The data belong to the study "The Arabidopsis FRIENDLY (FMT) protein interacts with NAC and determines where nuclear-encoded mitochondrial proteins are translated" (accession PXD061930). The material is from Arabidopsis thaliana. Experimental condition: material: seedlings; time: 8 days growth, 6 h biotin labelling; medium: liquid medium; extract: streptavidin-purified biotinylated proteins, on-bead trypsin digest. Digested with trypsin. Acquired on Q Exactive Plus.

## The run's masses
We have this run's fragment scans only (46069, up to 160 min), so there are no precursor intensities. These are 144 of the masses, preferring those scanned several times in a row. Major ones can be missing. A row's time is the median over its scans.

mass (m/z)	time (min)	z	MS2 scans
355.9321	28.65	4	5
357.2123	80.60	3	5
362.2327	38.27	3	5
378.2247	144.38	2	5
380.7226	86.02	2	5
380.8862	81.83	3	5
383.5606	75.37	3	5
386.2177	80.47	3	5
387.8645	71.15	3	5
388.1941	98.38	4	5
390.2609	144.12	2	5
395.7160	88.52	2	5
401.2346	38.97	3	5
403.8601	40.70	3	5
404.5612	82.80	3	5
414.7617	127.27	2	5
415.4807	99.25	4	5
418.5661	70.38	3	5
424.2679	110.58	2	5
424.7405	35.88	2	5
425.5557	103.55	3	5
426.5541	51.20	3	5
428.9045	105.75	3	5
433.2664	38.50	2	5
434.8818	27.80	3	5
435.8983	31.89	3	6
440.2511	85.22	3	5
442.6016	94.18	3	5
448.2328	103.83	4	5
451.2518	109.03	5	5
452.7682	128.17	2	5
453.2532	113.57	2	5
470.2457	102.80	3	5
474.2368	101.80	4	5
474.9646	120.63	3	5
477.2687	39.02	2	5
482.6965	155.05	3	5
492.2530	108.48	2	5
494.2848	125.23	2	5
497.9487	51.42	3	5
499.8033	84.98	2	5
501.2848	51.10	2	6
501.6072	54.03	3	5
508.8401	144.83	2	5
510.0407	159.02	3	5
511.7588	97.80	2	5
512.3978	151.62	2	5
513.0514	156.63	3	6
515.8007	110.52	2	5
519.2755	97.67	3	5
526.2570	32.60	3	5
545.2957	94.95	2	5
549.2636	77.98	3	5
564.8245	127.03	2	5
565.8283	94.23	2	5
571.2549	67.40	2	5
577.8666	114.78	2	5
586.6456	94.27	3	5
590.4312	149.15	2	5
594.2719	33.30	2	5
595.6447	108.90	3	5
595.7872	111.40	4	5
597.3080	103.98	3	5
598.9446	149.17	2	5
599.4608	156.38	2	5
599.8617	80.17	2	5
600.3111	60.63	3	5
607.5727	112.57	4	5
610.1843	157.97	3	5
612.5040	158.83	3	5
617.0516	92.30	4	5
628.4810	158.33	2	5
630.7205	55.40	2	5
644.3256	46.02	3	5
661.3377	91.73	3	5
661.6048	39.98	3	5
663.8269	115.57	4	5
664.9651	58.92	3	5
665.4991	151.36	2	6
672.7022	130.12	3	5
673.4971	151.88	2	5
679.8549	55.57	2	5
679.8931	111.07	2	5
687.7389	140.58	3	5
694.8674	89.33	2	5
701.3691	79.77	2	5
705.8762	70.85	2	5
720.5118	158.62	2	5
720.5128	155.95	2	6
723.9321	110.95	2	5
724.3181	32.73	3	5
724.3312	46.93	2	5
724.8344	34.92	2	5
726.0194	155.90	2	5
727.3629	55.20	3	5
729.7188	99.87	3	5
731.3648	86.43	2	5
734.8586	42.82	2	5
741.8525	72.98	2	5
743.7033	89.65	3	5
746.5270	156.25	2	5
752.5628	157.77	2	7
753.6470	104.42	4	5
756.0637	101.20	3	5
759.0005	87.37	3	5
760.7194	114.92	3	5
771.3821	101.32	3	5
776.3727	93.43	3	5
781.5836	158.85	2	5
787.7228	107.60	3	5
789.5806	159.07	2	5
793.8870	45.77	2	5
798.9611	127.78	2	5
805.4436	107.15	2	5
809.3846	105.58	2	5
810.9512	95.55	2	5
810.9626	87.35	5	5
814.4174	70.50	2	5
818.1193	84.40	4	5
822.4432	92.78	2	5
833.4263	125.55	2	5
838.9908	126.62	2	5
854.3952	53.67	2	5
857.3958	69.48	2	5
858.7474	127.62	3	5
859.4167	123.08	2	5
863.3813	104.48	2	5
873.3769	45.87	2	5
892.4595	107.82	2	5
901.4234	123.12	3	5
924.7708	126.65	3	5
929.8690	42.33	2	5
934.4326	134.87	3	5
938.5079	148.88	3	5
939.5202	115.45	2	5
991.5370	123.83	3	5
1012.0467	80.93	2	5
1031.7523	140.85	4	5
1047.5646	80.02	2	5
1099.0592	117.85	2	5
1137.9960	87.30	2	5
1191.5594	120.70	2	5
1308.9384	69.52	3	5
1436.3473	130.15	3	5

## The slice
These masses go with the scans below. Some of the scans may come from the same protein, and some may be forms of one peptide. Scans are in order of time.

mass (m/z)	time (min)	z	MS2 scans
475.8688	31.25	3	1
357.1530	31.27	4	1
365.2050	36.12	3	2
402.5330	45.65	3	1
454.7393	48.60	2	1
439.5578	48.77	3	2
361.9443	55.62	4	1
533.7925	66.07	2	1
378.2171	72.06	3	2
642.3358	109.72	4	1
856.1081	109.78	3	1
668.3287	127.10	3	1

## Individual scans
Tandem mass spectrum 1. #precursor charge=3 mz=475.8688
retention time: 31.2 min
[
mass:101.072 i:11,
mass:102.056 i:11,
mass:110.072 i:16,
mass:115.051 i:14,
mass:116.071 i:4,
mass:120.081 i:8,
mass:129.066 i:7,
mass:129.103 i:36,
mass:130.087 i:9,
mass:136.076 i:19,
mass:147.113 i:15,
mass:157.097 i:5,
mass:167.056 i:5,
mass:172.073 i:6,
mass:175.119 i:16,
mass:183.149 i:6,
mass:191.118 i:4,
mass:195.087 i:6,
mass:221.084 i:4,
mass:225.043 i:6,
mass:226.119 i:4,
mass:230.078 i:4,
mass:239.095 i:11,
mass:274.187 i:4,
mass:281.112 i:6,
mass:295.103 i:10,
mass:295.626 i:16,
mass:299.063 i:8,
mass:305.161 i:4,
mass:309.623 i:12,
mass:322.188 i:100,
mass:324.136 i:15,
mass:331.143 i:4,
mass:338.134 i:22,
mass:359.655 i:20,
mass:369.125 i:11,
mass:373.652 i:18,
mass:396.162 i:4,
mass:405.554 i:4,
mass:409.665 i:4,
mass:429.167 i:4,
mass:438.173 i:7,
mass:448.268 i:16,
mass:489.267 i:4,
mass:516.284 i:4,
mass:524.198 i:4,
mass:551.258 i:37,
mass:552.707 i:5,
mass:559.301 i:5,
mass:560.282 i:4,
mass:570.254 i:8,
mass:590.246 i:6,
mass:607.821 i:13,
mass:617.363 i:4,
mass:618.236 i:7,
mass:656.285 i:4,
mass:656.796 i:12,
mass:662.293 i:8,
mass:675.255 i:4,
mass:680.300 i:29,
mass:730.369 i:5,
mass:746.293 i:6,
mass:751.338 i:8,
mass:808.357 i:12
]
Best candidate: GGGDHGHGAEGGDFR
How sure: 0.99
Alternative assignments: -
From: Transmembrane protein (At4g00585, Q8VZT9)
Ions assigned:
[
mass:101.072 i:11 ann:int(GA-CO),
mass:102.056 i:11 ann:imm. E,
mass:110.072 i:16 ann:imm. H,
mass:115.051 i:14 ann:b2,
mass:116.071 i:4 ann:unassigned,
mass:120.081 i:8 ann:imm. F,
mass:129.066 i:7 ann:int(GA),
mass:129.103 i:36 ann:unassigned,
mass:130.087 i:9 ann:unassigned,
mass:136.076 i:19 ann:unassigned,
mass:147.113 i:15 ann:unassigned,
mass:157.097 i:5 ann:unassigned,
mass:167.056 i:5 ann:unassigned,
mass:172.073 i:6 ann:b3,
mass:175.119 i:16 ann:y1,
mass:183.149 i:6 ann:unassigned,
mass:191.118 i:4 ann:unassigned,
mass:195.087 i:6 ann:int(HG),
mass:221.084 i:4 ann:unassigned,
mass:225.043 i:6 ann:unassigned,
mass:226.119 i:4 ann:unassigned,
mass:230.078 i:4 ann:int(GGD),
mass:239.095 i:11 ann:unassigned,
mass:274.187 i:4 ann:unassigned,
mass:281.112 i:6 ann:unassigned,
mass:295.103 i:10 ann:unassigned,
mass:295.626 i:16 ann:unassigned,
mass:299.063 i:8 ann:unassigned,
mass:305.161 i:4 ann:y2-NH3,
mass:309.623 i:12 ann:b7++,
mass:322.188 i:100 ann:y2,
mass:324.136 i:15 ann:unassigned,
mass:331.143 i:4 ann:unassigned,
mass:338.134 i:22 ann:b8++,
mass:359.655 i:20 ann:unassigned,
mass:369.125 i:11 ann:unassigned,
mass:373.652 i:18 ann:b9++,
mass:396.162 i:4 ann:unassigned,
mass:405.554 i:4 ann:unassigned,
mass:409.665 i:4 ann:unassigned,
mass:429.167 i:4 ann:b10-H2O++,
mass:438.173 i:7 ann:b10++,
mass:448.268 i:16 ann:unassigned,
mass:489.267 i:4 ann:unassigned,
mass:516.284 i:4 ann:unassigned,
mass:524.198 i:4 ann:unassigned,
mass:551.258 i:37 ann:y5,
mass:552.707 i:5 ann:b13++,
mass:559.301 i:5 ann:unassigned,
mass:560.282 i:4 ann:unassigned,
mass:570.254 i:8 ann:y11++,
mass:590.246 i:6 ann:a7,
mass:607.821 i:13 ann:unassigned,
mass:617.363 i:4 ann:unassigned,
mass:618.236 i:7 ann:b7,
mass:656.285 i:4 ann:unassigned,
mass:656.796 i:12 ann:unassigned,
mass:662.293 i:8 ann:y6-H2O,
mass:675.255 i:4 ann:b8,
mass:680.300 i:29 ann:y6,
mass:730.369 i:5 ann:unassigned,
mass:746.293 i:6 ann:b9,
mass:751.338 i:8 ann:y7,
mass:808.357 i:12 ann:y8
]

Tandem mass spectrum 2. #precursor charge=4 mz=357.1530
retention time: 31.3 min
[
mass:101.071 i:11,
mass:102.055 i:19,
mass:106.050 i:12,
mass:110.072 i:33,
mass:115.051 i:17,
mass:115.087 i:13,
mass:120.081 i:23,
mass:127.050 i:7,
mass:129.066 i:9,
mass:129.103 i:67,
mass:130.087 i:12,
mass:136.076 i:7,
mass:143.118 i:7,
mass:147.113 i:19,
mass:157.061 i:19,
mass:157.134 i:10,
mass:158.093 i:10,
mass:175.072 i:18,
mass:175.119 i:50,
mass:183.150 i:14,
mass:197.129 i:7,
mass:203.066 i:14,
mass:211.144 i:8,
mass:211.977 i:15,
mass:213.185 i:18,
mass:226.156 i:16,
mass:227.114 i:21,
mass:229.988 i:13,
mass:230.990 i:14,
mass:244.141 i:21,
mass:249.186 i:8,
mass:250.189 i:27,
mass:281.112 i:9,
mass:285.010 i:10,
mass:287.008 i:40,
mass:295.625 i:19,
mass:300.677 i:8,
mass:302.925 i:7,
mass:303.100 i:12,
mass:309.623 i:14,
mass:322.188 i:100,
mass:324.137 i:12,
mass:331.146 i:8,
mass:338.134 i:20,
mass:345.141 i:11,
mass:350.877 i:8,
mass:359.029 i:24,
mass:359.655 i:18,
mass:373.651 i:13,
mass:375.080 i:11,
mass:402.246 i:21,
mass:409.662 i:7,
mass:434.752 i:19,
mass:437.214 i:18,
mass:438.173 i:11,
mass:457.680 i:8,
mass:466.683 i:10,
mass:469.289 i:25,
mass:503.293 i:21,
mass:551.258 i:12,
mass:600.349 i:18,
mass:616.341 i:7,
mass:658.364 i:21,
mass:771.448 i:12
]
Same neutral mass as scan 1, in a different charge state and at about the same time. The peaks in common include scan 1's b2, b7++, b8++, b9++, b10++, y1, y2 and y5.
Best candidate: GGGDHGHGAEGGDFR
How sure: 0.99
Alternative assignments: -
From: Transmembrane protein (At4g00585, Q8VZT9)
Ions assigned:
[
mass:101.071 i:11 ann:unassigned,
mass:102.055 i:19 ann:imm. E,
mass:106.050 i:12 ann:unassigned,
mass:110.072 i:33 ann:imm. H,
mass:115.051 i:17 ann:b2,
mass:115.087 i:13 ann:unassigned,
mass:120.081 i:23 ann:imm. F,
mass:127.050 i:7 ann:unassigned,
mass:129.066 i:9 ann:unassigned,
mass:129.103 i:67 ann:unassigned,
mass:130.087 i:12 ann:unassigned,
mass:136.076 i:7 ann:unassigned,
mass:143.118 i:7 ann:unassigned,
mass:147.113 i:19 ann:unassigned,
mass:157.061 i:19 ann:unassigned,
mass:157.134 i:10 ann:unassigned,
mass:158.093 i:10 ann:y1-NH3,
mass:175.072 i:18 ann:unassigned,
mass:175.119 i:50 ann:y1,
mass:183.150 i:14 ann:unassigned,
mass:197.129 i:7 ann:unassigned,
mass:203.066 i:14 ann:unassigned,
mass:211.144 i:8 ann:unassigned,
mass:211.977 i:15 ann:unassigned,
mass:213.185 i:18 ann:unassigned,
mass:226.156 i:16 ann:unassigned,
mass:227.114 i:21 ann:unassigned,
mass:229.988 i:13 ann:unassigned,
mass:230.990 i:14 ann:unassigned,
mass:244.141 i:21 ann:unassigned,
mass:249.186 i:8 ann:unassigned,
mass:250.189 i:27 ann:unassigned,
mass:281.112 i:9 ann:unassigned,
mass:285.010 i:10 ann:unassigned,
mass:287.008 i:40 ann:unassigned,
mass:295.625 i:19 ann:unassigned,
mass:300.677 i:8 ann:unassigned,
mass:302.925 i:7 ann:unassigned,
mass:303.100 i:12 ann:unassigned,
mass:309.623 i:14 ann:b7++,
mass:322.188 i:100 ann:y2,
mass:324.137 i:12 ann:unassigned,
mass:331.146 i:8 ann:unassigned,
mass:338.134 i:20 ann:b8++,
mass:345.141 i:11 ann:unassigned,
mass:350.877 i:8 ann:unassigned,
mass:359.029 i:24 ann:unassigned,
mass:359.655 i:18 ann:unassigned,
mass:373.651 i:13 ann:b9++,
mass:375.080 i:11 ann:unassigned,
mass:402.246 i:21 ann:unassigned,
mass:409.662 i:7 ann:unassigned,
mass:434.752 i:19 ann:unassigned,
mass:437.214 i:18 ann:y3,
mass:438.173 i:11 ann:b10++,
mass:457.680 i:8 ann:b11-H2O++,
mass:466.683 i:10 ann:b11++,
mass:469.289 i:25 ann:unassigned,
mass:503.293 i:21 ann:unassigned,
mass:551.258 i:12 ann:y5,
mass:600.349 i:18 ann:unassigned,
mass:616.341 i:7 ann:unassigned,
mass:658.364 i:21 ann:unassigned,
mass:771.448 i:12 ann:unassigned
]

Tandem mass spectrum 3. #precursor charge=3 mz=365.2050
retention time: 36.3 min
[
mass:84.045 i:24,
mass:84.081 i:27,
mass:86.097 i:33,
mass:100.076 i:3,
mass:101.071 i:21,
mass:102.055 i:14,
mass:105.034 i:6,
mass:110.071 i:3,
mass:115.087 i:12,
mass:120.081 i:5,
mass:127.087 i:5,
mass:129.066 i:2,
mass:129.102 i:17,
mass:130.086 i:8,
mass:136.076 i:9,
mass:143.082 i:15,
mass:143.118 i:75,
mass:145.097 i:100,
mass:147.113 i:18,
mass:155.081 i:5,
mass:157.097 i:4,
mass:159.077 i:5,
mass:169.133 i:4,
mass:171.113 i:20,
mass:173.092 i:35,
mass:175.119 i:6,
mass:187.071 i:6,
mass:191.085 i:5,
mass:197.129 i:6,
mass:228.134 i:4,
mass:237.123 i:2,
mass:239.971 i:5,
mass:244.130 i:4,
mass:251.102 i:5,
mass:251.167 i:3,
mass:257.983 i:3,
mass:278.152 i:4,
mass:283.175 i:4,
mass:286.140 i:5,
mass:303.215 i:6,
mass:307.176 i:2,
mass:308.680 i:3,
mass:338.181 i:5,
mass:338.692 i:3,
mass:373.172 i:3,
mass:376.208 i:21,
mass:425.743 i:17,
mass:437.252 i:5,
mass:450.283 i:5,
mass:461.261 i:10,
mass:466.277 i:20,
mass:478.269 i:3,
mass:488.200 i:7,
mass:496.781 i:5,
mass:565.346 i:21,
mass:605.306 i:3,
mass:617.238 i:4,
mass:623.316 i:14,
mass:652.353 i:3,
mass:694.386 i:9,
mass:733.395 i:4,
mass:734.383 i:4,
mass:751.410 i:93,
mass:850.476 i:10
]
Best candidate: TAAVGEVYRK
How sure: 0.99
Alternative assignments: -
From: Mitochondrial outer membrane protein porin 2 (VDAC2, Q9FJX3)
Ions assigned:
[
mass:84.045 i:24 ann:imm. E-H2O,
mass:84.081 i:27 ann:imm. K-NH3,
mass:86.097 i:33 ann:unassigned,
mass:100.076 i:3 ann:unassigned,
mass:101.071 i:21 ann:unassigned,
mass:102.055 i:14 ann:imm. E,
mass:105.034 i:6 ann:unassigned,
mass:110.071 i:3 ann:unassigned,
mass:115.087 i:12 ann:int(AA-CO),
mass:120.081 i:5 ann:unassigned,
mass:127.087 i:5 ann:unassigned,
mass:129.066 i:2 ann:unassigned,
mass:129.102 i:17 ann:y1-H2O,
mass:130.086 i:8 ann:y1-NH3,
mass:136.076 i:9 ann:imm. Y,
mass:143.082 i:15 ann:int(AA),
mass:143.118 i:75 ann:int(AV-CO),
mass:145.097 i:100 ann:a2,
mass:147.113 i:18 ann:y1,
mass:155.081 i:5 ann:b2-H2O,
mass:157.097 i:4 ann:int(VG),
mass:159.077 i:5 ann:int(GE-CO),
mass:169.133 i:4 ann:unassigned,
mass:171.113 i:20 ann:int(AV),
mass:173.092 i:35 ann:b2,
mass:175.119 i:6 ann:unassigned,
mass:187.071 i:6 ann:int(GE),
mass:191.085 i:5 ann:unassigned,
mass:197.129 i:6 ann:unassigned,
mass:228.134 i:4 ann:int(AVG),
mass:237.123 i:2 ann:unassigned,
mass:239.971 i:5 ann:unassigned,
mass:244.130 i:4 ann:b3,
mass:251.102 i:5 ann:unassigned,
mass:251.167 i:3 ann:unassigned,
mass:257.983 i:3 ann:unassigned,
mass:278.152 i:4 ann:unassigned,
mass:283.175 i:4 ann:y4++,
mass:286.140 i:5 ann:int(VGE),
mass:303.215 i:6 ann:y2,
mass:307.176 i:2 ann:unassigned,
mass:308.680 i:3 ann:unassigned,
mass:338.181 i:5 ann:unassigned,
mass:338.692 i:3 ann:y5-H2O++,
mass:373.172 i:3 ann:unassigned,
mass:376.208 i:21 ann:y6++,
mass:425.743 i:17 ann:y7++,
mass:437.252 i:5 ann:unassigned,
mass:450.283 i:5 ann:unassigned,
mass:461.261 i:10 ann:y8++,
mass:466.277 i:20 ann:y3,
mass:478.269 i:3 ann:unassigned,
mass:488.200 i:7 ann:unassigned,
mass:496.781 i:5 ann:y9++,
mass:565.346 i:21 ann:y4,
mass:605.306 i:3 ann:unassigned,
mass:617.238 i:4 ann:unassigned,
mass:623.316 i:14 ann:unassigned,
mass:652.353 i:3 ann:unassigned,
mass:694.386 i:9 ann:y5,
mass:733.395 i:4 ann:y6-H2O,
mass:734.383 i:4 ann:y6-NH3,
mass:751.410 i:93 ann:y6,
mass:850.476 i:10 ann:y7
]

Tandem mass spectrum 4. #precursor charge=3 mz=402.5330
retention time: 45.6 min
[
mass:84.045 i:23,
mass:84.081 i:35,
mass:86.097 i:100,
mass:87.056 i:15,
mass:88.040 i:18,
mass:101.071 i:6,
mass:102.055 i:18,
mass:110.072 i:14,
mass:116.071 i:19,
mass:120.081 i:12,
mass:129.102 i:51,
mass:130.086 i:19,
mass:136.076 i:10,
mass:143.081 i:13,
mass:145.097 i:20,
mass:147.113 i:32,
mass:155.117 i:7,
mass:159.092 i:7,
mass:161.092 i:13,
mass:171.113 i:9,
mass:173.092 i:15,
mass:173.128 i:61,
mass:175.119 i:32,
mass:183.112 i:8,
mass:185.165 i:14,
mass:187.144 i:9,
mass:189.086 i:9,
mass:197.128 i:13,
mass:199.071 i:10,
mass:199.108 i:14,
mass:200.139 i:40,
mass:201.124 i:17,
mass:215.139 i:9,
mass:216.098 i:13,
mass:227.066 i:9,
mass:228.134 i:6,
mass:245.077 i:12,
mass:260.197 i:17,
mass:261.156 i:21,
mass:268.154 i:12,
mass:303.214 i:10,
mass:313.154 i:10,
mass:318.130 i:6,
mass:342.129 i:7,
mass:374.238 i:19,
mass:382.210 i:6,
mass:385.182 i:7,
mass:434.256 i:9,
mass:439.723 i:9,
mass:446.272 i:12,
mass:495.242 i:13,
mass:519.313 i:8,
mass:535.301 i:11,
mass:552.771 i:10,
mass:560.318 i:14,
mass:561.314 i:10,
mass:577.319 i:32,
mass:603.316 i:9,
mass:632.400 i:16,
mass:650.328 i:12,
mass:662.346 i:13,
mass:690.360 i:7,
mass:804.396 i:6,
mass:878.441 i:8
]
Best candidate: TPEDLDTMKR
How sure: 0.99
Alternative assignments: -
From: Pyruvate, phosphate dikinase 1, chloroplastic (PPDK, O23404)
Ions assigned:
[
mass:84.045 i:23 ann:imm. E-H2O,
mass:84.081 i:35 ann:imm. K-NH3,
mass:86.097 i:100 ann:imm. L/I,
mass:87.056 i:15 ann:unassigned,
mass:88.040 i:18 ann:imm. D,
mass:101.071 i:6 ann:unassigned,
mass:102.055 i:18 ann:imm. E,
mass:110.072 i:14 ann:unassigned,
mass:116.071 i:19 ann:unassigned,
mass:120.081 i:12 ann:unassigned,
mass:129.102 i:51 ann:unassigned,
mass:130.086 i:19 ann:unassigned,
mass:136.076 i:10 ann:unassigned,
mass:143.081 i:13 ann:unassigned,
mass:145.097 i:20 ann:unassigned,
mass:147.113 i:32 ann:unassigned,
mass:155.117 i:7 ann:unassigned,
mass:159.092 i:7 ann:unassigned,
mass:161.092 i:13 ann:unassigned,
mass:171.113 i:9 ann:a2,
mass:173.092 i:15 ann:unassigned,
mass:173.128 i:61 ann:unassigned,
mass:175.119 i:32 ann:y1,
mass:183.112 i:8 ann:unassigned,
mass:185.165 i:14 ann:unassigned,
mass:187.144 i:9 ann:unassigned,
mass:189.086 i:9 ann:unassigned,
mass:197.128 i:13 ann:unassigned,
mass:199.071 i:10 ann:unassigned,
mass:199.108 i:14 ann:b2,
mass:200.139 i:40 ann:unassigned,
mass:201.124 i:17 ann:unassigned,
mass:215.139 i:9 ann:unassigned,
mass:216.098 i:13 ann:unassigned,
mass:227.066 i:9 ann:unassigned,
mass:228.134 i:6 ann:unassigned,
mass:245.077 i:12 ann:unassigned,
mass:260.197 i:17 ann:unassigned,
mass:261.156 i:21 ann:unassigned,
mass:268.154 i:12 ann:y4++,
mass:303.214 i:10 ann:y2,
mass:313.154 i:10 ann:unassigned,
mass:318.130 i:6 ann:unassigned,
mass:342.129 i:7 ann:int(PED),
mass:374.238 i:19 ann:unassigned,
mass:382.210 i:6 ann:y6++,
mass:385.182 i:7 ann:unassigned,
mass:434.256 i:9 ann:y3,
mass:439.723 i:9 ann:y7++,
mass:446.272 i:12 ann:unassigned,
mass:495.242 i:13 ann:y8-H2O++,
mass:519.313 i:8 ann:unassigned,
mass:535.301 i:11 ann:y4,
mass:552.771 i:10 ann:y9++,
mass:560.318 i:14 ann:unassigned,
mass:561.314 i:10 ann:unassigned,
mass:577.319 i:32 ann:unassigned,
mass:603.316 i:9 ann:unassigned,
mass:632.400 i:16 ann:unassigned,
mass:650.328 i:12 ann:y5,
mass:662.346 i:13 ann:unassigned,
mass:690.360 i:7 ann:unassigned,
mass:804.396 i:6 ann:unassigned,
mass:878.441 i:8 ann:y7
]

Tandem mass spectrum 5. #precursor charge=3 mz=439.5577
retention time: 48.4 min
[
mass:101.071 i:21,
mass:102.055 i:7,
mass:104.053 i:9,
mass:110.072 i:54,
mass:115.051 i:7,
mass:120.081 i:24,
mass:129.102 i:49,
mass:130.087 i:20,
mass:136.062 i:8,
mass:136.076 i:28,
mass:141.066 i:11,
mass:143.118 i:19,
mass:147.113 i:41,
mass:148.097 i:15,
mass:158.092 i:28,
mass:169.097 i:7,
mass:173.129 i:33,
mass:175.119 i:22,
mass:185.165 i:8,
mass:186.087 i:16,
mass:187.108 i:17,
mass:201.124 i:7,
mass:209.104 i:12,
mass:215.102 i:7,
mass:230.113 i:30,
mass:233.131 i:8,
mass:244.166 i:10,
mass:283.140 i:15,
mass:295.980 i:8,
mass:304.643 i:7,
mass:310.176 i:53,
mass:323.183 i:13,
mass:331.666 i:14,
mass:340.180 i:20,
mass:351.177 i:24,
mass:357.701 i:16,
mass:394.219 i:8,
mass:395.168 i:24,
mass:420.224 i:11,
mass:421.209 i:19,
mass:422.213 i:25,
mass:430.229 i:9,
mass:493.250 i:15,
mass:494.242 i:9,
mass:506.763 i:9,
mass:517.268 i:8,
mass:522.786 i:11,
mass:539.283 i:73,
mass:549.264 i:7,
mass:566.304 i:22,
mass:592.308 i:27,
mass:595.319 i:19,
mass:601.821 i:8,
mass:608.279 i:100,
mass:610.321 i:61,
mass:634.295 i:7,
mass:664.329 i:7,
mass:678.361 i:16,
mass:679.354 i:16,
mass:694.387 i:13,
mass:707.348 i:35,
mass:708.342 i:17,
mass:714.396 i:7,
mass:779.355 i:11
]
Best candidate: GGVHAADVATQYK
How sure: 0.99
Alternative assignments: -
From: Mitochondrial outer membrane protein porin 2 (VDAC2, Q9FJX3)
Ions assigned:
[
mass:101.071 i:21 ann:imm. Q,
mass:102.055 i:7 ann:unassigned,
mass:104.053 i:9 ann:unassigned,
mass:110.072 i:54 ann:imm. H,
mass:115.051 i:7 ann:b2,
mass:120.081 i:24 ann:unassigned,
mass:129.102 i:49 ann:y1-H2O,
mass:130.087 i:20 ann:y1-NH3,
mass:136.062 i:8 ann:unassigned,
mass:136.076 i:28 ann:imm. Y,
mass:141.066 i:11 ann:unassigned,
mass:143.118 i:19 ann:unassigned,
mass:147.113 i:41 ann:y1,
mass:148.097 i:15 ann:unassigned,
mass:158.092 i:28 ann:unassigned,
mass:169.097 i:7 ann:unassigned,
mass:173.129 i:33 ann:unassigned,
mass:175.119 i:22 ann:unassigned,
mass:185.165 i:8 ann:unassigned,
mass:186.087 i:16 ann:unassigned,
mass:187.108 i:17 ann:int(DV-CO),
mass:201.124 i:7 ann:unassigned,
mass:209.104 i:12 ann:int(HA),
mass:215.102 i:7 ann:int(DV),
mass:230.113 i:30 ann:int(TQ),
mass:233.131 i:8 ann:unassigned,
mass:244.166 i:10 ann:unassigned,
mass:283.140 i:15 ann:unassigned,
mass:295.980 i:8 ann:unassigned,
mass:304.643 i:7 ann:b7++,
mass:310.176 i:53 ann:y2,
mass:323.183 i:13 ann:a4,
mass:331.666 i:14 ann:unassigned,
mass:340.180 i:20 ann:unassigned,
mass:351.177 i:24 ann:b4,
mass:357.701 i:16 ann:unassigned,
mass:394.219 i:8 ann:a5,
mass:395.168 i:24 ann:int(HAAD),
mass:420.224 i:11 ann:y3-H2O,
mass:421.209 i:19 ann:y3-NH3,
mass:422.213 i:25 ann:b5,
mass:430.229 i:9 ann:unassigned,
mass:493.250 i:15 ann:b6,
mass:494.242 i:9 ann:unassigned,
mass:506.763 i:9 ann:unassigned,
mass:517.268 i:8 ann:unassigned,
mass:522.786 i:11 ann:unassigned,
mass:539.283 i:73 ann:y4,
mass:549.264 i:7 ann:unassigned,
mass:566.304 i:22 ann:unassigned,
mass:592.308 i:27 ann:y5-H2O,
mass:595.319 i:19 ann:unassigned,
mass:601.821 i:8 ann:unassigned,
mass:608.279 i:100 ann:b7,
mass:610.321 i:61 ann:y5,
mass:634.295 i:7 ann:unassigned,
mass:664.329 i:7 ann:unassigned,
mass:678.361 i:16 ann:unassigned,
mass:679.354 i:16 ann:a8,
mass:694.387 i:13 ann:unassigned,
mass:707.348 i:35 ann:b8,
mass:708.342 i:17 ann:unassigned,
mass:714.396 i:7 ann:unassigned,
mass:779.355 i:11 ann:unassigned
]

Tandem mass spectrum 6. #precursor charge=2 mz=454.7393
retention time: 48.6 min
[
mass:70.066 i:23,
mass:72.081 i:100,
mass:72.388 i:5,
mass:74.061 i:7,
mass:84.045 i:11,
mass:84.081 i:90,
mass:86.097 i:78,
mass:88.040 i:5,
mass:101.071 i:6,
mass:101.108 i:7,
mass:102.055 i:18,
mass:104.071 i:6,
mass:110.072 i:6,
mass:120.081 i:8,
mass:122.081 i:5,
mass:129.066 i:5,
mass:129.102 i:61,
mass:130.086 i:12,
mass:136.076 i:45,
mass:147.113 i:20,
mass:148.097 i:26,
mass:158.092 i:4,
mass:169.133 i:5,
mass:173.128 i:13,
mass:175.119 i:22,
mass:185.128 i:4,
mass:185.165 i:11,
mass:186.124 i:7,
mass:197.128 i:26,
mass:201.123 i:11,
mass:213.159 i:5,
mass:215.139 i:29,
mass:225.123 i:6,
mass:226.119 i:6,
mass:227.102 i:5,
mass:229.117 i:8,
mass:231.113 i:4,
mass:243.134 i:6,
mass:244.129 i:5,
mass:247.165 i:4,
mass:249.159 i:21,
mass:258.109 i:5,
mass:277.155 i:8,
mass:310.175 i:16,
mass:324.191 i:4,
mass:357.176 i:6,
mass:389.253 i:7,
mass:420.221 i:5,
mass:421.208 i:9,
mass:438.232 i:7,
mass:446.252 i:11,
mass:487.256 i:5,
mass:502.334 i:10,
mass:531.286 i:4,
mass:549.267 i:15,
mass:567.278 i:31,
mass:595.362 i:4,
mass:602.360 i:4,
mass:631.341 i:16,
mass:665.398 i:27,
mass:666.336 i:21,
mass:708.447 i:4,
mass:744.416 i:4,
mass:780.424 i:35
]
Best candidate: ELVEQYK
How sure: 0.99
Alternative assignments: -
From: Pyruvate, phosphate dikinase 1, chloroplastic (PPDK, O23404)
Ions assigned:
[
mass:70.066 i:23 ann:unassigned,
mass:72.081 i:100 ann:imm. V,
mass:72.388 i:5 ann:unassigned,
mass:74.061 i:7 ann:unassigned,
mass:84.045 i:11 ann:imm. E-H2O,
mass:84.081 i:90 ann:imm. K-NH3,
mass:86.097 i:78 ann:imm. L/I,
mass:88.040 i:5 ann:unassigned,
mass:101.071 i:6 ann:imm. Q,
mass:101.108 i:7 ann:imm. K,
mass:102.055 i:18 ann:a1,
mass:104.071 i:6 ann:unassigned,
mass:110.072 i:6 ann:unassigned,
mass:120.081 i:8 ann:unassigned,
mass:122.081 i:5 ann:unassigned,
mass:129.066 i:5 ann:unassigned,
mass:129.102 i:61 ann:y1-H2O,
mass:130.086 i:12 ann:y1-NH3,
mass:136.076 i:45 ann:imm. Y,
mass:147.113 i:20 ann:y1,
mass:148.097 i:26 ann:unassigned,
mass:158.092 i:4 ann:unassigned,
mass:169.133 i:5 ann:unassigned,
mass:173.128 i:13 ann:unassigned,
mass:175.119 i:22 ann:unassigned,
mass:185.128 i:4 ann:unassigned,
mass:185.165 i:11 ann:int(LV-CO),
mass:186.124 i:7 ann:unassigned,
mass:197.128 i:26 ann:unassigned,
mass:201.123 i:11 ann:int(VE-CO),
mass:213.159 i:5 ann:int(LV),
mass:215.139 i:29 ann:a2,
mass:225.123 i:6 ann:b2-H2O,
mass:226.119 i:6 ann:unassigned,
mass:227.102 i:5 ann:unassigned,
mass:229.117 i:8 ann:int(VE),
mass:231.113 i:4 ann:unassigned,
mass:243.134 i:6 ann:b2,
mass:244.129 i:5 ann:unassigned,
mass:247.165 i:4 ann:unassigned,
mass:249.159 i:21 ann:unassigned,
mass:258.109 i:5 ann:int(EQ),
mass:277.155 i:8 ann:unassigned,
mass:310.175 i:16 ann:y2,
mass:324.191 i:4 ann:b3-H2O,
mass:357.176 i:6 ann:int(VEQ),
mass:389.253 i:7 ann:unassigned,
mass:420.221 i:5 ann:y3-H2O,
mass:421.208 i:9 ann:y3-NH3,
mass:438.232 i:7 ann:y3,
mass:446.252 i:11 ann:unassigned,
mass:487.256 i:5 ann:unassigned,
mass:502.334 i:10 ann:unassigned,
mass:531.286 i:4 ann:unassigned,
mass:549.267 i:15 ann:y4-H2O,
mass:567.278 i:31 ann:y4,
mass:595.362 i:4 ann:unassigned,
mass:602.360 i:4 ann:unassigned,
mass:631.341 i:16 ann:unassigned,
mass:665.398 i:27 ann:unassigned,
mass:666.336 i:21 ann:unassigned,
mass:708.447 i:4 ann:unassigned,
mass:744.416 i:4 ann:unassigned,
mass:780.424 i:35 ann:unassigned
]

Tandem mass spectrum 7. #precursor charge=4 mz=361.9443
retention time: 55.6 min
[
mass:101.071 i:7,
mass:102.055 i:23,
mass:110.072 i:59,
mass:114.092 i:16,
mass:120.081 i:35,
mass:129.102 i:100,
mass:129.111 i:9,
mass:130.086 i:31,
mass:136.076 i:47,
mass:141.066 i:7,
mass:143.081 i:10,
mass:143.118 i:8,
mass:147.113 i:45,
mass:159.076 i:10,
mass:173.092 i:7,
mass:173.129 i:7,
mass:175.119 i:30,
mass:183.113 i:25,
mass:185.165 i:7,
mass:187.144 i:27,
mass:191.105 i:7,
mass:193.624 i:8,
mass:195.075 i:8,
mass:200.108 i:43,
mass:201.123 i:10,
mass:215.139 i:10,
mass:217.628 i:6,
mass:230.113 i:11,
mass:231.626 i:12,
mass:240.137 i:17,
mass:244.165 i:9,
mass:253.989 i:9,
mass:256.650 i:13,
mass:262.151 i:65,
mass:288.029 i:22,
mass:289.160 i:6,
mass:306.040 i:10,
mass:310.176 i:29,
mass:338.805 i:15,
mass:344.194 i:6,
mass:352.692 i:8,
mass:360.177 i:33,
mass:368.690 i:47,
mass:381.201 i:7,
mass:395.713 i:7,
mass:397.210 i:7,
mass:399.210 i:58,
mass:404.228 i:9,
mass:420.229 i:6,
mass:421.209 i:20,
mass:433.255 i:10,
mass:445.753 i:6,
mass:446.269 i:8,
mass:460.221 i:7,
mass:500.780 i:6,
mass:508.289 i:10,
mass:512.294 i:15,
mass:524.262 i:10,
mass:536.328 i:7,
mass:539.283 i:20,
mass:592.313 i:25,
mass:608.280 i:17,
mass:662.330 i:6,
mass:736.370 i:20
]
Compared with scan 5, this peptide measures about 128.10 Da heavier. The peaks in common include that scan's y1, y2 and y4. Moved by the same mass, divided by the ion's charge: scan 5's b7 to 736.37 (b8 here), b7++ to 368.69 (b8++ here).
Best candidate: KGGVHAADVATQYK
How sure: 0.90
Alternative assignments: -
From: Mitochondrial outer membrane protein porin 2 (VDAC2, Q9FJX3)
Ions assigned:
[
mass:101.071 i:7 ann:imm. Q,
mass:102.055 i:23 ann:unassigned,
mass:110.072 i:59 ann:imm. H,
mass:114.092 i:16 ann:unassigned,
mass:120.081 i:35 ann:unassigned,
mass:129.102 i:100 ann:y1-H2O,
mass:129.111 i:9 ann:unassigned,
mass:130.086 i:31 ann:y1-NH3,
mass:136.076 i:47 ann:imm. Y,
mass:141.066 i:7 ann:unassigned,
mass:143.081 i:10 ann:unassigned,
mass:143.118 i:8 ann:unassigned,
mass:147.113 i:45 ann:y1,
mass:159.076 i:10 ann:unassigned,
mass:173.092 i:7 ann:unassigned,
mass:173.129 i:7 ann:unassigned,
mass:175.119 i:30 ann:unassigned,
mass:183.113 i:25 ann:unassigned,
mass:185.165 i:7 ann:unassigned,
mass:187.144 i:27 ann:unassigned,
mass:191.105 i:7 ann:unassigned,
mass:193.624 i:8 ann:unassigned,
mass:195.075 i:8 ann:unassigned,
mass:200.108 i:43 ann:unassigned,
mass:201.123 i:10 ann:unassigned,
mass:215.139 i:10 ann:unassigned,
mass:217.628 i:6 ann:unassigned,
mass:230.113 i:11 ann:unassigned,
mass:231.626 i:12 ann:b5-NH3++,
mass:240.137 i:17 ann:b5++,
mass:244.165 i:9 ann:unassigned,
mass:253.989 i:9 ann:unassigned,
mass:256.650 i:13 ann:unassigned,
mass:262.151 i:65 ann:unassigned,
mass:288.029 i:22 ann:unassigned,
mass:289.160 i:6 ann:unassigned,
mass:306.040 i:10 ann:unassigned,
mass:310.176 i:29 ann:y2,
mass:338.805 i:15 ann:unassigned,
mass:344.194 i:6 ann:unassigned,
mass:352.692 i:8 ann:unassigned,
mass:360.177 i:33 ann:b8-NH3++,
mass:368.690 i:47 ann:b8++,
mass:381.201 i:7 ann:unassigned,
mass:395.713 i:7 ann:unassigned,
mass:397.210 i:7 ann:unassigned,
mass:399.210 i:58 ann:unassigned,
mass:404.228 i:9 ann:unassigned,
mass:420.229 i:6 ann:unassigned,
mass:421.209 i:20 ann:y3-NH3,
mass:433.255 i:10 ann:unassigned,
mass:445.753 i:6 ann:unassigned,
mass:446.269 i:8 ann:unassigned,
mass:460.221 i:7 ann:unassigned,
mass:500.780 i:6 ann:unassigned,
mass:508.289 i:10 ann:unassigned,
mass:512.294 i:15 ann:unassigned,
mass:524.262 i:10 ann:unassigned,
mass:536.328 i:7 ann:unassigned,
mass:539.283 i:20 ann:y4,
mass:592.313 i:25 ann:y5-H2O,
mass:608.280 i:17 ann:unassigned,
mass:662.330 i:6 ann:unassigned,
mass:736.370 i:20 ann:b8
]

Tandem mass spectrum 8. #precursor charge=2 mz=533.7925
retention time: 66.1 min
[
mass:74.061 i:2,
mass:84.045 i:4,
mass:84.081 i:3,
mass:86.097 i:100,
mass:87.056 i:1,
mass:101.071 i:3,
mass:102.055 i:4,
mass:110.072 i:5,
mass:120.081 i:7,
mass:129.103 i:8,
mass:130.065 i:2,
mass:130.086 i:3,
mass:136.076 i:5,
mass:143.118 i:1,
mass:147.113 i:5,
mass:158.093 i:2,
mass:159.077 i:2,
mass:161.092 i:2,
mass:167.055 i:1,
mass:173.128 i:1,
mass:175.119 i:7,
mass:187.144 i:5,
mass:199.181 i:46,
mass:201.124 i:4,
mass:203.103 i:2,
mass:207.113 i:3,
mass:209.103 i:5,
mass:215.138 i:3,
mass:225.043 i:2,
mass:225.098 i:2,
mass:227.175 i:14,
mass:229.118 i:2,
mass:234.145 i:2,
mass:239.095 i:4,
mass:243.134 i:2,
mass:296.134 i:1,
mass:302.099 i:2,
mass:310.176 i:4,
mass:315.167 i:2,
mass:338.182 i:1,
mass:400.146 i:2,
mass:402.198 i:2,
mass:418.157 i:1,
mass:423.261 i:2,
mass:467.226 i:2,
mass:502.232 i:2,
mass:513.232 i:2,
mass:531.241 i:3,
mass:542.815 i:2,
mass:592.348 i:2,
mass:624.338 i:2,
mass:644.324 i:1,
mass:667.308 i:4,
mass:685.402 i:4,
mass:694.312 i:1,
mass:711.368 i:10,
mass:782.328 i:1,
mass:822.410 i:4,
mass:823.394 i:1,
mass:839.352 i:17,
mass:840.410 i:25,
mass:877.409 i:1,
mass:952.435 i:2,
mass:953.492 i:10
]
Best candidate: ILESSNLYK
How sure: 0.99
Alternative assignments: -
From: Mediator-associated protein 3 (At5g42060, Q9FHX8)
Ions assigned:
[
mass:74.061 i:2 ann:unassigned,
mass:84.045 i:4 ann:imm. E-H2O,
mass:84.081 i:3 ann:imm. K-NH3,
mass:86.097 i:100 ann:imm. L/I,
mass:87.056 i:1 ann:imm. N,
mass:101.071 i:3 ann:unassigned,
mass:102.055 i:4 ann:imm. E,
mass:110.072 i:5 ann:unassigned,
mass:120.081 i:7 ann:unassigned,
mass:129.103 i:8 ann:y1-H2O,
mass:130.065 i:2 ann:unassigned,
mass:130.086 i:3 ann:y1-NH3,
mass:136.076 i:5 ann:imm. Y,
mass:143.118 i:1 ann:unassigned,
mass:147.113 i:5 ann:y1,
mass:158.093 i:2 ann:unassigned,
mass:159.077 i:2 ann:unassigned,
mass:161.092 i:2 ann:unassigned,
mass:167.055 i:1 ann:unassigned,
mass:173.128 i:1 ann:unassigned,
mass:175.119 i:7 ann:unassigned,
mass:187.144 i:5 ann:unassigned,
mass:199.181 i:46 ann:a2,
mass:201.124 i:4 ann:unassigned,
mass:203.103 i:2 ann:unassigned,
mass:207.113 i:3 ann:unassigned,
mass:209.103 i:5 ann:unassigned,
mass:215.138 i:3 ann:int(LE-CO),
mass:225.043 i:2 ann:unassigned,
mass:225.098 i:2 ann:unassigned,
mass:227.175 i:14 ann:b2,
mass:229.118 i:2 ann:unassigned,
mass:234.145 i:2 ann:unassigned,
mass:239.095 i:4 ann:unassigned,
mass:243.134 i:2 ann:int(LE),
mass:296.134 i:1 ann:unassigned,
mass:302.099 i:2 ann:unassigned,
mass:310.176 i:4 ann:y2,
mass:315.167 i:2 ann:int(SNL),
mass:338.182 i:1 ann:unassigned,
mass:400.146 i:2 ann:unassigned,
mass:402.198 i:2 ann:int(SSNL),
mass:418.157 i:1 ann:int(ESSN),
mass:423.261 i:2 ann:y3,
mass:467.226 i:2 ann:unassigned,
mass:502.232 i:2 ann:unassigned,
mass:513.232 i:2 ann:unassigned,
mass:531.241 i:3 ann:unassigned,
mass:542.815 i:2 ann:unassigned,
mass:592.348 i:2 ann:unassigned,
mass:624.338 i:2 ann:y5,
mass:644.324 i:1 ann:b6,
mass:667.308 i:4 ann:unassigned,
mass:685.402 i:4 ann:unassigned,
mass:694.312 i:1 ann:unassigned,
mass:711.368 i:10 ann:y6,
mass:782.328 i:1 ann:unassigned,
mass:822.410 i:4 ann:unassigned,
mass:823.394 i:1 ann:unassigned,
mass:839.352 i:17 ann:unassigned,
mass:840.410 i:25 ann:y7,
mass:877.409 i:1 ann:unassigned,
mass:952.435 i:2 ann:unassigned,
mass:953.492 i:10 ann:y8
]

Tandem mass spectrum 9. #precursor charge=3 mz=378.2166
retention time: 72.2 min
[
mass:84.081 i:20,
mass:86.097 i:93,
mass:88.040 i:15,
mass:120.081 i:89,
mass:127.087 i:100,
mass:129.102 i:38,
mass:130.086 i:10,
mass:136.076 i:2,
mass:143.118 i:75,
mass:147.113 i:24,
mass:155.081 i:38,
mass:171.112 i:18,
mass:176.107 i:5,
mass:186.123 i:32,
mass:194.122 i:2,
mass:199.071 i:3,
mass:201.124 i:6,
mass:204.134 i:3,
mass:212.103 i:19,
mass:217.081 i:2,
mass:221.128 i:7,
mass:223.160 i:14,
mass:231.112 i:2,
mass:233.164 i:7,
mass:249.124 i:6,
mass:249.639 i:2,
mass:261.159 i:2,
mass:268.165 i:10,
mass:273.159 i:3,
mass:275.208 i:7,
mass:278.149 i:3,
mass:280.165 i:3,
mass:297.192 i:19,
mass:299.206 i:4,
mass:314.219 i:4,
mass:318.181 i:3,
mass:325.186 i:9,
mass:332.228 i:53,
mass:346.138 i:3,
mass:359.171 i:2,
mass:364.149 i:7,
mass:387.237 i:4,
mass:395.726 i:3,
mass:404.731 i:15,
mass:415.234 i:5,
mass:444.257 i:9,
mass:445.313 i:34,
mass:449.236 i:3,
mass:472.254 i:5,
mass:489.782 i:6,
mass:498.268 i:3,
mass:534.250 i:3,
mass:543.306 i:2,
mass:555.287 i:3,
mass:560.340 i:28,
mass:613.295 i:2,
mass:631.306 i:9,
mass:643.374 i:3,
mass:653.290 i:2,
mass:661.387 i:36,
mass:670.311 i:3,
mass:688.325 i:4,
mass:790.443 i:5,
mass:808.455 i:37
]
Best candidate: GPGLFTDIGKK
How sure: 0.99
Alternative assignments: -
From: Mitochondrial outer membrane protein porin 2 (VDAC2, Q9FJX3)
Ions assigned:
[
mass:84.081 i:20 ann:imm. K-NH3,
mass:86.097 i:93 ann:imm. L/I,
mass:88.040 i:15 ann:imm. D,
mass:120.081 i:89 ann:imm. F,
mass:127.087 i:100 ann:a2,
mass:129.102 i:38 ann:y1-H2O,
mass:130.086 i:10 ann:y1-NH3,
mass:136.076 i:2 ann:unassigned,
mass:143.118 i:75 ann:int(GL-CO),
mass:147.113 i:24 ann:y1,
mass:155.081 i:38 ann:b2,
mass:171.112 i:18 ann:int(GL),
mass:176.107 i:5 ann:unassigned,
mass:186.123 i:32 ann:int(GK),
mass:194.122 i:2 ann:unassigned,
mass:199.071 i:3 ann:int(TD-H2O),
mass:201.124 i:6 ann:unassigned,
mass:204.134 i:3 ann:unassigned,
mass:212.103 i:19 ann:b3,
mass:217.081 i:2 ann:int(TD),
mass:221.128 i:7 ann:int(FT-CO),
mass:223.160 i:14 ann:y4++,
mass:231.112 i:2 ann:int(FT-H2O),
mass:233.164 i:7 ann:int(LF-CO),
mass:249.124 i:6 ann:int(FT),
mass:249.639 i:2 ann:unassigned,
mass:261.159 i:2 ann:int(LF),
mass:268.165 i:10 ann:int(PGL),
mass:273.159 i:3 ann:unassigned,
mass:275.208 i:7 ann:y2,
mass:278.149 i:3 ann:unassigned,
mass:280.165 i:3 ann:unassigned,
mass:297.192 i:19 ann:a4,
mass:299.206 i:4 ann:int(IGK),
mass:314.219 i:4 ann:y3-H2O,
mass:318.181 i:3 ann:int(GLF),
mass:325.186 i:9 ann:b4,
mass:332.228 i:53 ann:y3,
mass:346.138 i:3 ann:int(FTD-H2O),
mass:359.171 i:2 ann:unassigned,
mass:364.149 i:7 ann:int(FTD),
mass:387.237 i:4 ann:unassigned,
mass:395.726 i:3 ann:y7-H2O++,
mass:404.731 i:15 ann:y7++,
mass:415.234 i:5 ann:int(PGLF),
mass:444.257 i:9 ann:a5,
mass:445.313 i:34 ann:y4,
mass:449.236 i:3 ann:unassigned,
mass:472.254 i:5 ann:b5,
mass:489.782 i:6 ann:y9++,
mass:498.268 i:3 ann:unassigned,
mass:534.250 i:3 ann:unassigned,
mass:543.306 i:2 ann:unassigned,
mass:555.287 i:3 ann:b6-H2O,
mass:560.340 i:28 ann:y5,
mass:613.295 i:2 ann:unassigned,
mass:631.306 i:9 ann:int(PGLFTD),
mass:643.374 i:3 ann:y6-H2O,
mass:653.290 i:2 ann:unassigned,
mass:661.387 i:36 ann:y6,
mass:670.311 i:3 ann:unassigned,
mass:688.325 i:4 ann:b7,
mass:790.443 i:5 ann:y7-H2O,
mass:808.455 i:37 ann:y7
]

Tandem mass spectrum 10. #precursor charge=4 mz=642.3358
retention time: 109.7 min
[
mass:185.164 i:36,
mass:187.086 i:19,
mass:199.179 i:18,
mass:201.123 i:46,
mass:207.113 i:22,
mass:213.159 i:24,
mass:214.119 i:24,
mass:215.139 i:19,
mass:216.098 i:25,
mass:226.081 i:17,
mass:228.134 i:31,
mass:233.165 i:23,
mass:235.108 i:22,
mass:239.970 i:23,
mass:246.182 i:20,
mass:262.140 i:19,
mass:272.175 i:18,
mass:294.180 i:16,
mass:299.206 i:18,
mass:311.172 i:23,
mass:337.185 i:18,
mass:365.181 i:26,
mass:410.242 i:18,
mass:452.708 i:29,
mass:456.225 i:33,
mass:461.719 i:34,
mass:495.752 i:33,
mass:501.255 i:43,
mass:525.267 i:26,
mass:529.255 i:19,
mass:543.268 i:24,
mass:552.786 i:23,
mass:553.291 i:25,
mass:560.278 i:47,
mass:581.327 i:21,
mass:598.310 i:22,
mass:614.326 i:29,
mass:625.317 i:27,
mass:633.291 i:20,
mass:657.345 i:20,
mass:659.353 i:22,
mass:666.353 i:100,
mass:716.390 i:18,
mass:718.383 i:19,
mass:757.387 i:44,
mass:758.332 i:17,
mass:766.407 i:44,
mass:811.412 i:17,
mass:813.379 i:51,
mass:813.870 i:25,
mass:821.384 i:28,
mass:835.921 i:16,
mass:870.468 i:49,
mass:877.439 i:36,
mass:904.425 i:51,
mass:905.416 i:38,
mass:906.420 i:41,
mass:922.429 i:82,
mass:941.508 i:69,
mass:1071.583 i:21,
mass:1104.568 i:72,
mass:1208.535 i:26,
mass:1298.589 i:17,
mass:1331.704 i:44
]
Best candidate: KFSTNENTITVGGLYAIDHSTAVK
How sure: 0.90
Alternative assignments: -
From: Mitochondrial outer membrane protein porin 2 (VDAC2, Q9FJX3)
Ions assigned:
[
mass:185.164 i:36 ann:unassigned,
mass:187.086 i:19 ann:unassigned,
mass:199.179 i:18 ann:unassigned,
mass:201.123 i:46 ann:y4-NH3++,
mass:207.113 i:22 ann:int(FS-CO),
mass:213.159 i:24 ann:unassigned,
mass:214.119 i:24 ann:int(VGG),
mass:215.139 i:19 ann:int(TI),
mass:216.098 i:25 ann:int(TN),
mass:226.081 i:17 ann:unassigned,
mass:228.134 i:31 ann:int(GGL),
mass:233.165 i:23 ann:unassigned,
mass:235.108 i:22 ann:int(FS),
mass:239.970 i:23 ann:unassigned,
mass:246.182 i:20 ann:y2,
mass:262.140 i:19 ann:unassigned,
mass:272.175 i:18 ann:unassigned,
mass:294.180 i:16 ann:unassigned,
mass:299.206 i:18 ann:y3-H2O,
mass:311.172 i:23 ann:unassigned,
mass:337.185 i:18 ann:unassigned,
mass:365.181 i:26 ann:unassigned,
mass:410.242 i:18 ann:unassigned,
mass:452.708 i:29 ann:b8-H2O++,
mass:456.225 i:33 ann:unassigned,
mass:461.719 i:34 ann:b8++,
mass:495.752 i:33 ann:unassigned,
mass:501.255 i:43 ann:unassigned,
mass:525.267 i:26 ann:unassigned,
mass:529.255 i:19 ann:unassigned,
mass:543.268 i:24 ann:unassigned,
mass:552.786 i:23 ann:y10++,
mass:553.291 i:25 ann:y10++ M+1,
mass:560.278 i:47 ann:b5-H2O,
mass:581.327 i:21 ann:unassigned,
mass:598.310 i:22 ann:unassigned,
mass:614.326 i:29 ann:unassigned,
mass:625.317 i:27 ann:unassigned,
mass:633.291 i:20 ann:unassigned,
mass:657.345 i:20 ann:y13-H2O++,
mass:659.353 i:22 ann:unassigned,
mass:666.353 i:100 ann:y13++,
mass:716.390 i:18 ann:unassigned,
mass:718.383 i:19 ann:unassigned,
mass:757.387 i:44 ann:y7,
mass:758.332 i:17 ann:unassigned,
mass:766.407 i:44 ann:y15++,
mass:811.412 i:17 ann:unassigned,
mass:813.379 i:51 ann:unassigned,
mass:813.870 i:25 ann:unassigned,
mass:821.384 i:28 ann:b7,
mass:835.921 i:16 ann:unassigned,
mass:870.468 i:49 ann:y8,
mass:877.439 i:36 ann:unassigned,
mass:904.425 i:51 ann:b8-H2O,
mass:905.416 i:38 ann:b8-NH3,
mass:906.420 i:41 ann:b8-NH3 M+1,
mass:922.429 i:82 ann:b8,
mass:941.508 i:69 ann:y9,
mass:1071.583 i:21 ann:unassigned,
mass:1104.568 i:72 ann:y10,
mass:1208.535 i:26 ann:unassigned,
mass:1298.589 i:17 ann:unassigned,
mass:1331.704 i:44 ann:y13
]

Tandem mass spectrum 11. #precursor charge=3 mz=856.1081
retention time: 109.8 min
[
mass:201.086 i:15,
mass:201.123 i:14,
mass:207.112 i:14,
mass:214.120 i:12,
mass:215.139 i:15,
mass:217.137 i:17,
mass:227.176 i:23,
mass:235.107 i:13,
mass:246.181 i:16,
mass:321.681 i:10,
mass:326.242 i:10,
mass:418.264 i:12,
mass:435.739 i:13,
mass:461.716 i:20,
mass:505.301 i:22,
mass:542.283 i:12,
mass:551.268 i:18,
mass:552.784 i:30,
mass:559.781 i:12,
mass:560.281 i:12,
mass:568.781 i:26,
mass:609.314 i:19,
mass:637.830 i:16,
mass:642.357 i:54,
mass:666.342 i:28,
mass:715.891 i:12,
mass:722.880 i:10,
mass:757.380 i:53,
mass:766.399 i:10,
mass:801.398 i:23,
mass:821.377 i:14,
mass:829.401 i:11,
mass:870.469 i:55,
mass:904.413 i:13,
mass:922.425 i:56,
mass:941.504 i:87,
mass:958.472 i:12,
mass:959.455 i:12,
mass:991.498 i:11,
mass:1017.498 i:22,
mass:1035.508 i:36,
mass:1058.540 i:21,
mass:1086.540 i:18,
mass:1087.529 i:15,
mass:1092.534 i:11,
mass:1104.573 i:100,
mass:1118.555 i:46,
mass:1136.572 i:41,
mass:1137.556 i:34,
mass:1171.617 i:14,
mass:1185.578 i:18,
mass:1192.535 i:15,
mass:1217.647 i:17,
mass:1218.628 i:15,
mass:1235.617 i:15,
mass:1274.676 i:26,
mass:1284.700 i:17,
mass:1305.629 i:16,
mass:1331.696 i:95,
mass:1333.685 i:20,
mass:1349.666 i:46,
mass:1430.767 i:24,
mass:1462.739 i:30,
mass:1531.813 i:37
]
The same neutral mass as scan 10, at another charge and at about the same time. The peaks in common include that scan's y7, y8, y9, y10, y10++, y13, y13++ and y15++.
Best candidate: KFSTNENTITVGGLYAIDHSTAVK
How sure: 0.99
Alternative assignments: -
From: Mitochondrial outer membrane protein porin 2 (VDAC2, Q9FJX3)
Ions assigned:
[
mass:201.086 i:15 ann:unassigned,
mass:201.123 i:14 ann:y4-NH3++,
mass:207.112 i:14 ann:int(FS-CO),
mass:214.120 i:12 ann:int(VGG),
mass:215.139 i:15 ann:int(TI),
mass:217.137 i:17 ann:unassigned,
mass:227.176 i:23 ann:unassigned,
mass:235.107 i:13 ann:int(FS),
mass:246.181 i:16 ann:y2,
mass:321.681 i:10 ann:y6++,
mass:326.242 i:10 ann:unassigned,
mass:418.264 i:12 ann:y4,
mass:435.739 i:13 ann:y8++,
mass:461.716 i:20 ann:b8++,
mass:505.301 i:22 ann:y5,
mass:542.283 i:12 ann:unassigned,
mass:551.268 i:18 ann:unassigned,
mass:552.784 i:30 ann:y10++,
mass:559.781 i:12 ann:b10-H2O++,
mass:560.281 i:12 ann:b5-H2O,
mass:568.781 i:26 ann:b10++,
mass:609.314 i:19 ann:b11-H2O++,
mass:637.830 i:16 ann:y12++,
mass:642.357 i:54 ann:y6,
mass:666.342 i:28 ann:y13++,
mass:715.891 i:12 ann:y14++,
mass:722.880 i:10 ann:b14-H2O++,
mass:757.380 i:53 ann:y7,
mass:766.399 i:10 ann:y15++,
mass:801.398 i:23 ann:unassigned,
mass:821.377 i:14 ann:b7,
mass:829.401 i:11 ann:unassigned,
mass:870.469 i:55 ann:y8,
mass:904.413 i:13 ann:b8-H2O,
mass:922.425 i:56 ann:b8,
mass:941.504 i:87 ann:y9,
mass:958.472 i:12 ann:unassigned,
mass:959.455 i:12 ann:unassigned,
mass:991.498 i:11 ann:unassigned,
mass:1017.498 i:22 ann:b9-H2O,
mass:1035.508 i:36 ann:b9,
mass:1058.540 i:21 ann:unassigned,
mass:1086.540 i:18 ann:y10-H2O,
mass:1087.529 i:15 ann:y10-NH3,
mass:1092.534 i:11 ann:unassigned,
mass:1104.573 i:100 ann:y10,
mass:1118.555 i:46 ann:b10-H2O,
mass:1136.572 i:41 ann:b10,
mass:1137.556 i:34 ann:y22-NH3++,
mass:1171.617 i:14 ann:unassigned,
mass:1185.578 i:18 ann:unassigned,
mass:1192.535 i:15 ann:unassigned,
mass:1217.647 i:17 ann:y11,
mass:1218.628 i:15 ann:unassigned,
mass:1235.617 i:15 ann:b11,
mass:1274.676 i:26 ann:y12,
mass:1284.700 i:17 ann:unassigned,
mass:1305.629 i:16 ann:unassigned,
mass:1331.696 i:95 ann:y13,
mass:1333.685 i:20 ann:unassigned,
mass:1349.666 i:46 ann:b13,
mass:1430.767 i:24 ann:y14,
mass:1462.739 i:30 ann:b14,
mass:1531.813 i:37 ann:y15
]

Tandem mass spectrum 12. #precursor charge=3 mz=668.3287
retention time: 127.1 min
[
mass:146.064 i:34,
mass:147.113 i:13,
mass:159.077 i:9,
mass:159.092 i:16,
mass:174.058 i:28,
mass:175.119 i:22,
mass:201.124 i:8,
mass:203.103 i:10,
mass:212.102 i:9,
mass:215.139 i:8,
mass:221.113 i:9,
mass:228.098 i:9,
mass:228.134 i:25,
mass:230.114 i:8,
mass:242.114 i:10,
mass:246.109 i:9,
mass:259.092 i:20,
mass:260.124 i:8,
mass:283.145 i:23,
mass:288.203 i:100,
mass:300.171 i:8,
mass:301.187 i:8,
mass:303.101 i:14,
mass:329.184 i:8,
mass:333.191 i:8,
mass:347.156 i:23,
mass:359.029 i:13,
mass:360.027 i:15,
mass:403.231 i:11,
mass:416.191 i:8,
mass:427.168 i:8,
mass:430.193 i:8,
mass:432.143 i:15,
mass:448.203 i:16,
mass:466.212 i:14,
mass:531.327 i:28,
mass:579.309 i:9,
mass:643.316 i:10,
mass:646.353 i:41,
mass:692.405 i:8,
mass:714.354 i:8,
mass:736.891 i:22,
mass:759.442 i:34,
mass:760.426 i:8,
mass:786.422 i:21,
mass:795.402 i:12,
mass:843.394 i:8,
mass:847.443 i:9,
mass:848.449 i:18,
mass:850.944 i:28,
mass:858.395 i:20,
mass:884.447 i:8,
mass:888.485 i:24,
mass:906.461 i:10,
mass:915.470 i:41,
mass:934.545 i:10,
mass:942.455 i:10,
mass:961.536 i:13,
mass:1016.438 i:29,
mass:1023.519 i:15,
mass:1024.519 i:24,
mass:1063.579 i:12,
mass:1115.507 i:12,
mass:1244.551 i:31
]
Best candidate: [+42.0106]-MEEVAREEVEIDKDLR
How sure: 0.99
Alternative assignments: -
From: Mediator-associated protein 3 (At5g42060, Q9FHX8)
Ions assigned:
[
mass:146.064 i:34 ann:a1,
mass:147.113 i:13 ann:unassigned,
mass:159.077 i:9 ann:unassigned,
mass:159.092 i:16 ann:unassigned,
mass:174.058 i:28 ann:b1,
mass:175.119 i:22 ann:y1,
mass:201.124 i:8 ann:unassigned,
mass:203.103 i:10 ann:unassigned,
mass:212.102 i:9 ann:unassigned,
mass:215.139 i:8 ann:unassigned,
mass:221.113 i:9 ann:unassigned,
mass:228.098 i:9 ann:unassigned,
mass:228.134 i:25 ann:unassigned,
mass:230.114 i:8 ann:unassigned,
mass:242.114 i:10 ann:unassigned,
mass:246.109 i:9 ann:unassigned,
mass:259.092 i:20 ann:int(EE),
mass:260.124 i:8 ann:unassigned,
mass:283.145 i:23 ann:unassigned,
mass:288.203 i:100 ann:y2,
mass:300.171 i:8 ann:unassigned,
mass:301.187 i:8 ann:unassigned,
mass:303.101 i:14 ann:b2,
mass:329.184 i:8 ann:unassigned,
mass:333.191 i:8 ann:unassigned,
mass:347.156 i:23 ann:unassigned,
mass:359.029 i:13 ann:unassigned,
mass:360.027 i:15 ann:unassigned,
mass:403.231 i:11 ann:y3,
mass:416.191 i:8 ann:unassigned,
mass:427.168 i:8 ann:unassigned,
mass:430.193 i:8 ann:unassigned,
mass:432.143 i:15 ann:b3,
mass:448.203 i:16 ann:unassigned,
mass:466.212 i:14 ann:unassigned,
mass:531.327 i:28 ann:y4,
mass:579.309 i:9 ann:unassigned,
mass:643.316 i:10 ann:unassigned,
mass:646.353 i:41 ann:y5,
mass:692.405 i:8 ann:unassigned,
mass:714.354 i:8 ann:unassigned,
mass:736.891 i:22 ann:y12++,
mass:759.442 i:34 ann:y6,
mass:760.426 i:8 ann:unassigned,
mass:786.422 i:21 ann:y13++,
mass:795.402 i:12 ann:unassigned,
mass:843.394 i:8 ann:unassigned,
mass:847.443 i:9 ann:unassigned,
mass:848.449 i:18 ann:unassigned,
mass:850.944 i:28 ann:y14++,
mass:858.395 i:20 ann:b14++,
mass:884.447 i:8 ann:unassigned,
mass:888.485 i:24 ann:y7,
mass:906.461 i:10 ann:y15-H2O++,
mass:915.470 i:41 ann:y15++,
mass:934.545 i:10 ann:unassigned,
mass:942.455 i:10 ann:unassigned,
mass:961.536 i:13 ann:unassigned,
mass:1016.438 i:29 ann:b8,
mass:1023.519 i:15 ann:unassigned,
mass:1024.519 i:24 ann:unassigned,
mass:1063.579 i:12 ann:unassigned,
mass:1115.507 i:12 ann:b9,
mass:1244.551 i:31 ann:b10
]

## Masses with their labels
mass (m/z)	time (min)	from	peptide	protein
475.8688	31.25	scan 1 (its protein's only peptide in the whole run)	GGGDHGHGAEGGDFR	Transmembrane protein (Q8VZT9) (rests on one peptide)
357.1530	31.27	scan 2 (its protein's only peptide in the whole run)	GGGDHGHGAEGGDFR	Transmembrane protein (Q8VZT9) (rests on one peptide)
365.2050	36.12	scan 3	TAAVGEVYRK	VDAC2
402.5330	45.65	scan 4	TPEDLDTMKR	PPDK
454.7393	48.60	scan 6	ELVEQYK	PPDK
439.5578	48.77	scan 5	GGVHAADVATQYK	VDAC2
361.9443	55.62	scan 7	KGGVHAADVATQYK	VDAC2
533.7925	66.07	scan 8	ILESSNLYK	At5g42060
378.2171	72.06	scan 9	GPGLFTDIGKK	VDAC2
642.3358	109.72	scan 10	KFSTNENTITVGGLYAIDHSTAVK	VDAC2
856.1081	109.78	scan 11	KFSTNENTITVGGLYAIDHSTAVK	VDAC2
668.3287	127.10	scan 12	[+42.0106]-MEEVAREEVEIDKDLR	At5g42060

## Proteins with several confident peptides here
- Scans 3, 5, 7, 9, 10 and 11: 5 peptides of Mitochondrial outer membrane protein porin 2 (VDAC2, Q9FJX3). These scans cover residues 4-14, 48-61 and 196-228 of its 276 residues.
- Scans 4 and 6: 2 peptides of Pyruvate, phosphate dikinase 1, chloroplastic (PPDK, O23404). These scans cover residues 269-275 and 377-386 of its 963 residues.
- Scans 8 and 12: 2 peptides of Mediator-associated protein 3 (At5g42060, Q9FHX8). These scans cover residues 1-16 and 26-34 of its 92 residues.